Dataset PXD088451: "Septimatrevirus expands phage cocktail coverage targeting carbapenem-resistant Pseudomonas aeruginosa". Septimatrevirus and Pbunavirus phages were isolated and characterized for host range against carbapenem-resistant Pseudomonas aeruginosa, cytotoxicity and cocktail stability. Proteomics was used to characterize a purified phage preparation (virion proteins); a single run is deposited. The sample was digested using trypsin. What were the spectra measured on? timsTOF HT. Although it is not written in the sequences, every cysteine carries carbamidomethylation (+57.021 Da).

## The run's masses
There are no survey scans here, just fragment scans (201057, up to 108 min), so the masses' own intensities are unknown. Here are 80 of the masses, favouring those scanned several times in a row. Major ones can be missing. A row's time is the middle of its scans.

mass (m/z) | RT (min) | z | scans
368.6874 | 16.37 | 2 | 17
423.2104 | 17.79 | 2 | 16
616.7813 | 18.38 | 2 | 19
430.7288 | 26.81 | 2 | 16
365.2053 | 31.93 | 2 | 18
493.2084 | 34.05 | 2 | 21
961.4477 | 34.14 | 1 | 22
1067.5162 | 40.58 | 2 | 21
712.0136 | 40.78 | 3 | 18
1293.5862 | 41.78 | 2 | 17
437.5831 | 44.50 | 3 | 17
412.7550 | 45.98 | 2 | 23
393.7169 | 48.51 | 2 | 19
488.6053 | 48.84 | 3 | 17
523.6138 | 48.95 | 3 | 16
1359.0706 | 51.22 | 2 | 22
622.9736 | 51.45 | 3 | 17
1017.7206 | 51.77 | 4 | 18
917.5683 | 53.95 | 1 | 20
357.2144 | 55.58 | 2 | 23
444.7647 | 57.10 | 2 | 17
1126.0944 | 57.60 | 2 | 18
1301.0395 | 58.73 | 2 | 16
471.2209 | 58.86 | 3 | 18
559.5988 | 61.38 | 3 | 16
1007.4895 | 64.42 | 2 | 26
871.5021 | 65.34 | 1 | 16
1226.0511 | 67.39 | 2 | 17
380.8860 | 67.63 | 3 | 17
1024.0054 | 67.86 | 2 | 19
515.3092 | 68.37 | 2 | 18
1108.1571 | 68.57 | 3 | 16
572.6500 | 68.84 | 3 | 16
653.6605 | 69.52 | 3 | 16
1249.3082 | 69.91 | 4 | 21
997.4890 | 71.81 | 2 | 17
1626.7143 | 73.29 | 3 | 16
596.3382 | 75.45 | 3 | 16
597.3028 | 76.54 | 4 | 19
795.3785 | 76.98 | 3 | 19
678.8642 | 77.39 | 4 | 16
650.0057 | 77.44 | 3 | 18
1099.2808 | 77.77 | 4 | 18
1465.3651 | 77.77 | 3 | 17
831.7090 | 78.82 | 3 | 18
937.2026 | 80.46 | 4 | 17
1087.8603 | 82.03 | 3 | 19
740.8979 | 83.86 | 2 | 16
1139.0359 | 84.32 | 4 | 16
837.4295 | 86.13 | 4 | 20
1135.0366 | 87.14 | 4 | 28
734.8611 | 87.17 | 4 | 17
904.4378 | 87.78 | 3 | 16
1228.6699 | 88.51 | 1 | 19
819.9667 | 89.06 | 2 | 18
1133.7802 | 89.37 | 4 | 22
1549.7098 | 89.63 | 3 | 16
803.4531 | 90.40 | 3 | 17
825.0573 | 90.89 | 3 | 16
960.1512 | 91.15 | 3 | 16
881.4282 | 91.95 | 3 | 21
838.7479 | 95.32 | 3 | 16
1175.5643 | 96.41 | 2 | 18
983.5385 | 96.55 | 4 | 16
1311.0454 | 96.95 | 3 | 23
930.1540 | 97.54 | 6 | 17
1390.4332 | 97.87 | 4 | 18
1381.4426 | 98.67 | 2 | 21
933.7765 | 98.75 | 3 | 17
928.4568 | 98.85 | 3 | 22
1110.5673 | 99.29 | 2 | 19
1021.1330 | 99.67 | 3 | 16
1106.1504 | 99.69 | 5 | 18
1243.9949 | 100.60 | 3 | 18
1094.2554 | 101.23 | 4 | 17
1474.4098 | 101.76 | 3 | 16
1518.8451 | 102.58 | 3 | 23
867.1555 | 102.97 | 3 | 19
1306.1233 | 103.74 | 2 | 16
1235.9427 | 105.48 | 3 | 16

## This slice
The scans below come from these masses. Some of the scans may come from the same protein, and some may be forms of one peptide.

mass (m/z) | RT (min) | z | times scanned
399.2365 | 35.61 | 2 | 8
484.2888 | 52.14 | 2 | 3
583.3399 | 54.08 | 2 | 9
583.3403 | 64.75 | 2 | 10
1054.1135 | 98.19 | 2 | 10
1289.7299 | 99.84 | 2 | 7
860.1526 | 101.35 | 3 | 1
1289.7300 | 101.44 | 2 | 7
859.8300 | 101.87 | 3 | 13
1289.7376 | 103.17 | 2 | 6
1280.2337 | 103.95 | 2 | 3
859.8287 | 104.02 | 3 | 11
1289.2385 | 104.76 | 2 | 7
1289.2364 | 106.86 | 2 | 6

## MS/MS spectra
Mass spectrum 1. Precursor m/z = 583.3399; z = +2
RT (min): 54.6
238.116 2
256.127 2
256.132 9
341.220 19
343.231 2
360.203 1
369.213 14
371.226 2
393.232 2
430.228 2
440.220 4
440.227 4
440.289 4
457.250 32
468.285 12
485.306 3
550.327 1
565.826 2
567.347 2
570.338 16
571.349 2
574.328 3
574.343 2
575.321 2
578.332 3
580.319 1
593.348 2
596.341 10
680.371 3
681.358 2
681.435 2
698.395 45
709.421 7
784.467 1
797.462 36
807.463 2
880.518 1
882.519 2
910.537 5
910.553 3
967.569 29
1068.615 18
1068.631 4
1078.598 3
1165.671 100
What each peak is: {"360.203": "y3+", "457.250": "y4+", "570.338": "y5+", "698.395": "y6+", "797.462": "y7+", "910.553": "y8+", "967.569": "y9+", "1068.615": "y10+", "256.127": "b3+", "369.213": "b4+", "468.285": "b5+", "596.341": "b6+", "709.421": "b7+", "440.227": "y4-NH3+", "681.358": "y6-NH3+", "238.116": "b3-H2O+", "578.332": "b6-H2O+", "341.220": "a4+", "440.289": "a5+", "574.328": "p-H2O++", "1165.671": "p+", "371.226": "internal-TGLV"}
Rank 1: PTGLVQIPNAR, probability 99%
Source protein: Virion protein (A0A6M4B7P5, Pseudomonas phage Epa15)

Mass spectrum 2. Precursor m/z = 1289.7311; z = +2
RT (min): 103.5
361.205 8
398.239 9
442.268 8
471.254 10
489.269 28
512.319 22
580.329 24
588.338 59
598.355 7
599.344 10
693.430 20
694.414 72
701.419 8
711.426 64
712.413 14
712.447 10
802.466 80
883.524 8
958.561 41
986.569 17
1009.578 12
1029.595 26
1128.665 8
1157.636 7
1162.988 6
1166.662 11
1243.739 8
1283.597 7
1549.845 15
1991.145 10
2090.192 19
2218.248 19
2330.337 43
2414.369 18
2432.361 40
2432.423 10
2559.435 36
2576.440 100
What each peak is: {"361.205": "y3+", "489.269": "y4+", "588.338": "y5+", "701.419": "y6+", "802.466": "y7+", "958.561": "y9+", "1029.595": "y10+", "1128.665": "y11+", "398.239": "b4+", "598.355": "b6+", "1549.845": "b16+", "1991.145": "b21+", "2090.192": "b22+", "2218.248": "b23+", "2432.361": "b25+", "471.254": "y4-H2O+", "883.524": "y8-H2O+", "693.430": "b7-H2O+", "694.414": "b7-NH3+", "2414.369": "b25-H2O+", "442.268": "internal-TIVQ"}
Rank 1: IVNAISLPAQSAGN[+0.9840]LVAGVTIVQLTQ, probability 35%; or IVNAISLPAQ[+0.9840]SAGNLVAGVTIVQLTQ, probability 30%; or IVN[+0.9840]AISLPAQSAGNLVAGVTIVQLTQ, probability 20%
Source protein: Virion protein (A0A6M4B7P5, Pseudomonas phage Epa15)

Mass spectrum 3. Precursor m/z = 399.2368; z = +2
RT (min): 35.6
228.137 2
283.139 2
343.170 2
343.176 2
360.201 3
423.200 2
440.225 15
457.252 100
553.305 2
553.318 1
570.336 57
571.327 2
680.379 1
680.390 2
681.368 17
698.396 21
Relative to scan 1, this peptide measures about 368.21 Da lighter. Recurring here: scan 1's y3+, y4+, y5+ and y6+. Shifted by that mass: that scan's b6+ to 228.137 (b2+ here).
What each peak is: {"360.201": "y3+", "457.252": "y4+", "570.336": "y5+", "698.396": "y6+", "228.137": "b2+", "343.170": "y3-NH3+", "440.225": "y4-NH3+", "553.305": "y5-NH3+", "681.368": "y6-NH3+", "283.139": "internal-PNA"}
Rank 1: VQIPNAR, probability 99%
Source protein: Virion protein (A0A6M4B7P5, Pseudomonas phage Epa15)

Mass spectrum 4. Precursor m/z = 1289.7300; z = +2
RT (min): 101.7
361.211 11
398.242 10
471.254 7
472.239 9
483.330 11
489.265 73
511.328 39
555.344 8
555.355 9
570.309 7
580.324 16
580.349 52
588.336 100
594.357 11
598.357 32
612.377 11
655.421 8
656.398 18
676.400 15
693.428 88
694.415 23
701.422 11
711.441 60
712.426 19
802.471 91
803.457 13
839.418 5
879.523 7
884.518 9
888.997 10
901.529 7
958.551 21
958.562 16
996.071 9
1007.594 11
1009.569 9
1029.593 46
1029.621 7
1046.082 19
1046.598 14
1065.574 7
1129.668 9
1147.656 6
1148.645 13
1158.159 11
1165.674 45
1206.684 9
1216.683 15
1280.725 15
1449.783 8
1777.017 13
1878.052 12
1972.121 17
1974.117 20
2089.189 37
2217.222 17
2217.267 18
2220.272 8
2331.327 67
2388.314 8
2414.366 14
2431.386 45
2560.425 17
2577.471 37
What each peak is: {"361.211": "y3+", "489.265": "y4+", "588.336": "y5+", "701.422": "y6+", "802.471": "y7+", "901.529": "y8+", "958.562": "y9+", "1029.593": "y10+", "398.242": "b4+", "511.328": "b5+", "598.357": "b6+", "711.441": "b7+", "879.523": "b9+", "1007.594": "b10+", "1165.674": "b12+", "1777.017": "b19+", "1878.052": "b20+", "2331.327": "b24+", "471.254": "y4-H2O+", "472.239": "y4-NH3+", "884.518": "y8-NH3+", "580.349": "b6-H2O+", "693.428": "b7-H2O+", "694.415": "b7-NH3+", "1147.656": "b12-H2O+", "1148.645": "b12-NH3+", "1974.117": "b21-NH3+", "2414.366": "b25-H2O+", "483.330": "a5+", "1280.725": "p-H2O++"}
Rank 1: IVNAISLPAQSAGN[+0.9840]LVAGVTIVQLTQ, probability 90%
Source protein: Virion protein (A0A6M4B7P5, Pseudomonas phage Epa15)

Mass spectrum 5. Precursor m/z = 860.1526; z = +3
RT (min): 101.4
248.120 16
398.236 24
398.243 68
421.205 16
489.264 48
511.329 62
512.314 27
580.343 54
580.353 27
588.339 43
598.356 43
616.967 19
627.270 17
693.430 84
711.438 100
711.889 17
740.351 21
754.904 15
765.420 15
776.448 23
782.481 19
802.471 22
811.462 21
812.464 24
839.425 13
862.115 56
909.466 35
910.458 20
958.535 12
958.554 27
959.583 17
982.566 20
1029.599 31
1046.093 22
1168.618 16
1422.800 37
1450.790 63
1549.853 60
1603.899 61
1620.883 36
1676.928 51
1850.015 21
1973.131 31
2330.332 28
Same neutral mass as scan 4, at another charge and at about the same time. Shared peaks include that scan's b5+, b6+, b7+, y4+, y5+, y7+, y9+ and y10+.
What each peak is: {"248.120": "y2+", "489.264": "y4+", "588.339": "y5+", "802.471": "y7+", "958.554": "y9+", "1029.599": "y10+", "398.243": "b4+", "511.329": "b5+", "598.356": "b6+", "711.438": "b7+", "1450.790": "b15+", "1549.853": "b16+", "1620.883": "b17+", "1850.015": "y19-H2O+", "580.343": "b6-H2O+", "693.430": "b7-H2O+", "1603.899": "b17-NH3+", "1973.131": "b21-H2O+", "1422.800": "a15+"}
Rank 1: IVNAISLPAQSAGN[+0.9840]LVAGVTIVQLTQ, probability 75%; or IVNAISLPAQ[+0.9840]SAGNLVAGVTIVQLTQ, probability 10%
Source protein: Virion protein (A0A6M4B7P5, Pseudomonas phage Epa15)

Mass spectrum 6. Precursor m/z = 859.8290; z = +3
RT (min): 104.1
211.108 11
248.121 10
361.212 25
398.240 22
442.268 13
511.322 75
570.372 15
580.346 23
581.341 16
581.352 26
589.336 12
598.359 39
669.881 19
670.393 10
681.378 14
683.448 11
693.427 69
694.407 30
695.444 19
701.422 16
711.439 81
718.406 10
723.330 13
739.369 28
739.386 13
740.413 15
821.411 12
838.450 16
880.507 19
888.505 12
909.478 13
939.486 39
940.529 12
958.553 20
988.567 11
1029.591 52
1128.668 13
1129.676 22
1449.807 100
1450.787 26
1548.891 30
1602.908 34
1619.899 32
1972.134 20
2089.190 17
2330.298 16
Relative to scan 4, the neutral mass is about 0.98 Da lighter. Recurring here: scan 4's b4+, b5+, b6+, b7+, y3+, y6+, y9+ and y10+. Shifted by that mass: scan 4's b24+ to 2330.298.
What each peak is: {"248.121": "y2+", "361.212": "y3+", "701.422": "y6+", "958.553": "y9+", "1029.591": "y10+", "1128.668": "y11+", "398.240": "b4+", "511.322": "b5+", "598.359": "b6+", "711.439": "b7+", "1449.807": "b15+", "1548.891": "b16+", "1619.899": "b17+", "2089.190": "b22+", "2330.298": "b24+", "940.529": "y9-H2O+", "580.346": "b6-H2O+", "693.427": "b7-H2O+", "694.407": "b7-NH3+", "1602.908": "b17-NH3+", "1972.134": "b21-H2O+", "683.448": "a7+", "442.268": "internal-TIVQ"}
Rank 1: IVNAISLPAQSAGNLVAGVTIVQLTQ, probability 90%
Source protein: Virion protein (A0A6M4B7P5, Pseudomonas phage Epa15)

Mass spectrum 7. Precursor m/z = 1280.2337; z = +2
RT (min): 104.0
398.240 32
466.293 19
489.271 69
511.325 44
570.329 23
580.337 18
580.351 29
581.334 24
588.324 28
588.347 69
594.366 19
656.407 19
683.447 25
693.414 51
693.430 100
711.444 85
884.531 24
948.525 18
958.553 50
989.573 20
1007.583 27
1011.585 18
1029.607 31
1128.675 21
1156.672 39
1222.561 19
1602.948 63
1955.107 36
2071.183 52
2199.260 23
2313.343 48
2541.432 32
What each peak is: none
Rank 1: unassigned

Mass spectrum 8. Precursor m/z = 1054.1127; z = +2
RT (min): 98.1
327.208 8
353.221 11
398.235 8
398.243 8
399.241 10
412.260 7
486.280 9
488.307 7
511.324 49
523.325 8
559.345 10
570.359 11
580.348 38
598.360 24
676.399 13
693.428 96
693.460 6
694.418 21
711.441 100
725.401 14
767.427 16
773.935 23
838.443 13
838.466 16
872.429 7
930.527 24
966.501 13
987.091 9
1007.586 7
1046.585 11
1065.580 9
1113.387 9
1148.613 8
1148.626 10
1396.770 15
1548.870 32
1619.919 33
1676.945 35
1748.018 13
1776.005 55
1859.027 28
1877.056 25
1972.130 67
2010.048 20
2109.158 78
Relative to scan 6, this peptide measures about 470.25 Da lighter. Shared peaks include that scan's b4+, b5+, b6+, b7+, b16+ and b17+. Moved by the same mass: scan 6's y9+ to 488.307 (y5+ here), y10+ to 559.345 (y6+ here).
What each peak is: {"488.307": "y5+", "559.345": "y6+", "1396.770": "y15+", "327.208": "b3+", "398.243": "b4+", "511.324": "b5+", "598.360": "b6+", "711.441": "b7+", "1007.586": "b10+", "1548.870": "b16+", "1619.919": "b17+", "1676.945": "b18+", "1776.005": "b19+", "1877.056": "b20+", "580.348": "b6-H2O+", "693.428": "b7-H2O+", "694.418": "b7-NH3+", "1148.626": "b12-NH3+", "1859.027": "b20-H2O+", "1972.130": "b21-H2O+", "570.359": "a6+", "1748.018": "a19+"}
Rank 1: IVNAISLPAQSAGNLVAGVTIV, probability 99%
Source protein: Virion protein (A0A6M4B7P5, Pseudomonas phage Epa15)

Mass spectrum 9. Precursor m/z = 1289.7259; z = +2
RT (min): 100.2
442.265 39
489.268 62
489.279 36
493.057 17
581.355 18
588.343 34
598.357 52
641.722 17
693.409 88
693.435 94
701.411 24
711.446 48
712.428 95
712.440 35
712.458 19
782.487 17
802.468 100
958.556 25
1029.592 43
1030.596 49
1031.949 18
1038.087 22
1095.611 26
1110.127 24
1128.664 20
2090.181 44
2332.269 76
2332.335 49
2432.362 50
The same precursor as scan 4, but 2 min earlier. A modification may sit on another residue here, which would move the fragments between the two sites. Recurring here: scan 4's b6+, b7+, y4+, y5+, y6+, y7+, y9+ and y10+.
What each peak is: {"489.268": "y4+", "588.343": "y5+", "701.411": "y6+", "802.468": "y7+", "958.556": "y9+", "1029.592": "y10+", "1128.664": "y11+", "598.357": "b6+", "711.446": "b7+", "1095.611": "b11+", "2090.181": "b22+", "2432.362": "b25+", "693.435": "b7-H2O+", "442.265": "internal-TIVQ", "1030.596": "y10+ isotope"}
Rank 1: IVNAISLPAQ[+0.9840]SAGNLVAGVTIVQLTQ, probability 70%; or IVNAISLPAQSAGN[+0.9840]LVAGVTIVQLTQ, probability 15%
Source protein: Virion protein (A0A6M4B7P5, Pseudomonas phage Epa15), if the peptide is right

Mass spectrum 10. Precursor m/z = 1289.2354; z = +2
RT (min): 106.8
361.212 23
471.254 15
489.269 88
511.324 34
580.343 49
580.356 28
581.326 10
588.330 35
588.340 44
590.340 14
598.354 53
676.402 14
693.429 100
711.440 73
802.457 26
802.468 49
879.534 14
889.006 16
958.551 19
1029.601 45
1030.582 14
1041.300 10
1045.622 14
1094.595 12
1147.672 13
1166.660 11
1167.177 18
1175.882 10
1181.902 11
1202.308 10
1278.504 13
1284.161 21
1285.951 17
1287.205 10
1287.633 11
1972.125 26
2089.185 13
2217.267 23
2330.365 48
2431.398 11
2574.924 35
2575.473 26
The same neutral mass as scan 6, at another charge, but 3 min later. Shared peaks include that scan's b5+, b6+, b7+, b22+, y3+, y9+ and y10+.
What each peak is: {"361.212": "y3+", "489.269": "y4+", "588.330": "y5+", "802.468": "y7+", "958.551": "y9+", "1029.601": "y10+", "511.324": "b5+", "598.354": "b6+", "711.440": "b7+", "879.534": "b9+", "2089.185": "b22+", "2217.267": "b23+", "2330.365": "b24+", "2431.398": "b25+", "471.254": "y4-H2O+", "580.343": "b6-H2O+", "581.326": "b6-NH3+", "693.429": "b7-H2O+", "1972.125": "b21-H2O+"}
Rank 1: IVNAISLPAQSAGNLVAGVTIVQLTQ, probability 90%
Source protein: Virion protein (A0A6M4B7P5, Pseudomonas phage Epa15)

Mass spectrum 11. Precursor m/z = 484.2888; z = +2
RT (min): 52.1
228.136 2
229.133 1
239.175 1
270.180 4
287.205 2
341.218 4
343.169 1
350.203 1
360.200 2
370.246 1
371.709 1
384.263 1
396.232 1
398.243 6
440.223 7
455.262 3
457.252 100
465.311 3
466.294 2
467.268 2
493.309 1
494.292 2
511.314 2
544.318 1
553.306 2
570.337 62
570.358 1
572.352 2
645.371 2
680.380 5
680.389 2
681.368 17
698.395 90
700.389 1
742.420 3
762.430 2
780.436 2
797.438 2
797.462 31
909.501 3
Relative to scan 3, the neutral mass is about 170.10 Da heavier. Shared peaks include scan 3's y3+, y4+, y5+ and y6+. Moved by the same mass: that scan's b2+ to 398.243 (b4+ here).
What each peak is: {"360.200": "y3+", "457.252": "y4+", "229.133": "y4++", "570.337": "y5+", "698.395": "y6+", "797.462": "y7+", "270.180": "b3+", "398.243": "b4+", "343.169": "y3-NH3+", "440.223": "y4-NH3+", "553.306": "y5-NH3+", "681.368": "y6-NH3+", "780.436": "y7-NH3+", "493.309": "b5-H2O+", "494.292": "b5-NH3+", "370.246": "a4+", "228.136": "internal-VQ", "341.218": "internal-LVQ"}
Rank 1: GLVQIPNAR, probability 99%
Source protein: Virion protein (A0A6M4B7P5, Pseudomonas phage Epa15)

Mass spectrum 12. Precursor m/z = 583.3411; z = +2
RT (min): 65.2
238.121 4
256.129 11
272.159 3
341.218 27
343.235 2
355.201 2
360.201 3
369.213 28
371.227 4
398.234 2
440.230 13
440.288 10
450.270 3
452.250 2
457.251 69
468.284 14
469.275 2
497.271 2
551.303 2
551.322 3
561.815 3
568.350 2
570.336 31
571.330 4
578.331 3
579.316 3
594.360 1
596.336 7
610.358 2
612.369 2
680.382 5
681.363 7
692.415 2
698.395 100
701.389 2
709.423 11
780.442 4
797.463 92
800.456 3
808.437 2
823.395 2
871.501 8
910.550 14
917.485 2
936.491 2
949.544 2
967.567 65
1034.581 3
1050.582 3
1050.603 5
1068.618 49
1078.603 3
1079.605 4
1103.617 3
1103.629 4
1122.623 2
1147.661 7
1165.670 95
The same precursor as scan 1, but 11 min later. The peaks in common include scan 1's y3+, y4+, y5+, y6+, y7+, y8+, y9+ and y10+.
What each peak is: {"360.201": "y3+", "457.251": "y4+", "570.336": "y5+", "698.395": "y6+", "797.463": "y7+", "910.550": "y8+", "967.567": "y9+", "1068.618": "y10+", "256.129": "b3+", "369.213": "b4+", "468.284": "b5+", "596.336": "b6+", "709.423": "b7+", "440.230": "y4-NH3+", "681.363": "y6-NH3+", "780.442": "y7-NH3+", "1050.603": "y10-H2O+", "238.121": "b3-H2O+", "450.270": "b5-H2O+", "578.331": "b6-H2O+", "579.316": "b6-NH3+", "341.218": "a4+", "440.288": "a5+", "1165.670": "p+", "272.159": "internal-TGL", "371.227": "internal-TGLV"}
Rank 1: PTGLVQIPNAR, probability 99%
Source protein: Virion protein (A0A6M4B7P5, Pseudomonas phage Epa15)

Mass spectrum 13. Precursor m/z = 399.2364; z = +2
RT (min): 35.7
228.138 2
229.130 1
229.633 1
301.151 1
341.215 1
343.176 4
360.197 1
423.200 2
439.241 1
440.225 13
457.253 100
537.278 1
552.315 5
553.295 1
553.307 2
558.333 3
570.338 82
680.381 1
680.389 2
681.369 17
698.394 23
Same precursor as scan 3 and at about the same time. Recurring here: that scan's b2+, y3+, y4+, y5+ and y6+.
What each peak is: {"360.197": "y3+", "457.253": "y4+", "229.130": "y4++", "570.338": "y5+", "698.394": "y6+", "228.138": "b2+", "341.215": "b3+", "552.315": "b5+", "343.176": "y3-NH3+", "439.241": "y4-H2O+", "440.225": "y4-NH3+", "553.307": "y5-NH3+", "681.369": "y6-NH3+"}
Rank 1: VQIPNAR, probability 99%
Source protein: Virion protein (A0A6M4B7P5, Pseudomonas phage Epa15)

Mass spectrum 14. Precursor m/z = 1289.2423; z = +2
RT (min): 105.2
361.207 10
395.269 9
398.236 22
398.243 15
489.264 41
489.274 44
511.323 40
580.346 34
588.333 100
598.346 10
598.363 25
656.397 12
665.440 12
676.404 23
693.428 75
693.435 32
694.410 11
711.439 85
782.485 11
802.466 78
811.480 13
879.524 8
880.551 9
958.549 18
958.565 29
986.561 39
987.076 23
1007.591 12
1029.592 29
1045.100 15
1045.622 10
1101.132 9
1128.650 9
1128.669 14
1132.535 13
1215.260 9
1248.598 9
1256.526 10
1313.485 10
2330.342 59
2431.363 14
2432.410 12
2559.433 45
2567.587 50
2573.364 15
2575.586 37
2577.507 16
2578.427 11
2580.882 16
Same neutral mass as scan 6, at another charge. Recurring here: scan 6's b5+, b6+, b7+, b24+, y3+, y9+, y10+ and y11+.
What each peak is: {"361.207": "y3+", "489.264": "y4+", "588.333": "y5+", "802.466": "y7+", "958.549": "y9+", "1029.592": "y10+", "1128.669": "y11+", "398.243": "b4+", "511.323": "b5+", "598.363": "b6+", "711.439": "b7+", "879.524": "b9+", "1007.591": "b10+", "2330.342": "b24+", "2431.363": "b25+", "580.346": "b6-H2O+", "693.428": "b7-H2O+", "694.410": "b7-NH3+", "398.236": "internal-VNAI"}
Rank 1: IVNAISLPAQSAGNLVAGVTIVQLTQ, probability 99%
Source protein: Virion protein (A0A6M4B7P5, Pseudomonas phage Epa15)

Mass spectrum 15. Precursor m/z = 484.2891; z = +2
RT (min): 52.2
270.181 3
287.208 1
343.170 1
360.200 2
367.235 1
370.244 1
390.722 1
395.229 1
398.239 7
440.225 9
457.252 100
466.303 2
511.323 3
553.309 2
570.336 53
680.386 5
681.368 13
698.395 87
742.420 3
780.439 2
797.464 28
Same precursor as scan 11 and at about the same time. Shared peaks include that scan's b3+, b4+, y3+, y4+, y5+, y6+ and y7+.
What each peak is: {"360.200": "y3+", "457.252": "y4+", "570.336": "y5+", "698.395": "y6+", "797.464": "y7+", "270.181": "b3+", "398.239": "b4+", "511.323": "b5+", "343.170": "y3-NH3+", "440.225": "y4-NH3+", "553.309": "y5-NH3+", "681.368": "y6-NH3+", "780.439": "y7-NH3+", "390.722": "y7-NH3++", "370.244": "a4+"}
Rank 1: GLVQIPNAR, probability 99%
Source protein: Virion protein (A0A6M4B7P5, Pseudomonas phage Epa15)

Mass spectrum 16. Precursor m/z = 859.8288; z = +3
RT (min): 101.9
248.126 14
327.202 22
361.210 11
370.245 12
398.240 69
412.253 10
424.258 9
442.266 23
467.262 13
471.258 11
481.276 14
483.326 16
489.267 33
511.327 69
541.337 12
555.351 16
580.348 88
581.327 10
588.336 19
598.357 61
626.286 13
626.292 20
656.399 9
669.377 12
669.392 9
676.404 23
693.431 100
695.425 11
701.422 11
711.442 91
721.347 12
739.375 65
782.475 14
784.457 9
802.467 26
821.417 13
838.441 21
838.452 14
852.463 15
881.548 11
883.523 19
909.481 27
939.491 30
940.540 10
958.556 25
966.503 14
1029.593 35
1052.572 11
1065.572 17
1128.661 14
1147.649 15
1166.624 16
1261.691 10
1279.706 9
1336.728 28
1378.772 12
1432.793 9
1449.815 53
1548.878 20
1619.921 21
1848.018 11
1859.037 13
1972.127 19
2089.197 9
The same precursor as scan 6, but 2 min earlier. Shared peaks include scan 6's b17+, b22+, y2+, y3+, y6+, y9+, y10+ and y11+.
What each peak is: {"248.126": "y2+", "361.210": "y3+", "489.267": "y4+", "588.336": "y5+", "701.422": "y6+", "802.467": "y7+", "958.556": "y9+", "1029.593": "y10+", "1128.661": "y11+", "327.202": "b3+", "398.240": "b4+", "511.327": "b5+", "598.357": "b6+", "711.442": "b7+", "1336.728": "b14+", "1449.815": "b15+", "1548.878": "b16+", "1619.921": "b17+", "2089.197": "b22+", "471.258": "y4-H2O+", "784.457": "y7-H2O+", "883.523": "y8-H2O+", "940.540": "y9-H2O+", "580.348": "b6-H2O+", "581.327": "b6-NH3+", "693.431": "b7-H2O+", "1147.649": "b12-H2O+", "1432.793": "b15-NH3+", "1859.037": "b20-H2O+", "1972.127": "b21-H2O+", "370.245": "a4+", "483.326": "a5+", "442.266": "internal-TIVQ"}
Rank 1: IVNAISLPAQSAGNLVAGVTIVQLTQ, probability 98%
Source protein: Virion protein (A0A6M4B7P5, Pseudomonas phage Epa15)

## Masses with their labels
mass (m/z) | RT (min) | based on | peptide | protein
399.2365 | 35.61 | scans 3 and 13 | VQIPNAR | Virion protein (A0A6M4B7P5)
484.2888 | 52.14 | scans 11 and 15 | GLVQIPNAR | Virion protein (A0A6M4B7P5)
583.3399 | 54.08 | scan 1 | PTGLVQIPNAR | Virion protein (A0A6M4B7P5)
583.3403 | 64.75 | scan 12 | PTGLVQIPNAR | Virion protein (A0A6M4B7P5)
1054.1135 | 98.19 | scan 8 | IVNAISLPAQSAGNLVAGVTIV | Virion protein (A0A6M4B7P5)
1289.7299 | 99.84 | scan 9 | IVNAISLPAQ[+0.9840]SAGNLVAGVTIVQLTQ (uncertain) | Virion protein (A0A6M4B7P5), if the peptide is right
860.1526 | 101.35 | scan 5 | IVNAISLPAQSAGN[+0.9840]LVAGVTIVQLTQ (site uncertain) | Virion protein (A0A6M4B7P5)
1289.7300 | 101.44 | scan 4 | IVNAISLPAQSAGN[+0.9840]LVAGVTIVQLTQ | Virion protein (A0A6M4B7P5)
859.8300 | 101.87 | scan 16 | IVNAISLPAQSAGNLVAGVTIVQLTQ | Virion protein (A0A6M4B7P5)
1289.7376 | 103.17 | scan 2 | IVNAISLPAQSAGN[+0.9840]LVAGVTIVQLTQ (site uncertain) | Virion protein (A0A6M4B7P5)
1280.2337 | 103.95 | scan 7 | unknown | -
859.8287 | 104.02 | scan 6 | IVNAISLPAQSAGNLVAGVTIVQLTQ | Virion protein (A0A6M4B7P5)
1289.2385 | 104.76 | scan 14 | IVNAISLPAQSAGNLVAGVTIVQLTQ | Virion protein (A0A6M4B7P5)
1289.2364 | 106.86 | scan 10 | IVNAISLPAQSAGNLVAGVTIVQLTQ | Virion protein (A0A6M4B7P5)

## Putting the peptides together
- Scans 1, 2, 3, 4, 5, 6, 8, 10, 11, 12, 13, 14, 15 and 16: 5 peptides of Virion protein (A0A6M4B7P5, Pseudomonas phage Epa15). These scans cover residues 175-211 of its 211 residues. Scan 9 may belong here too.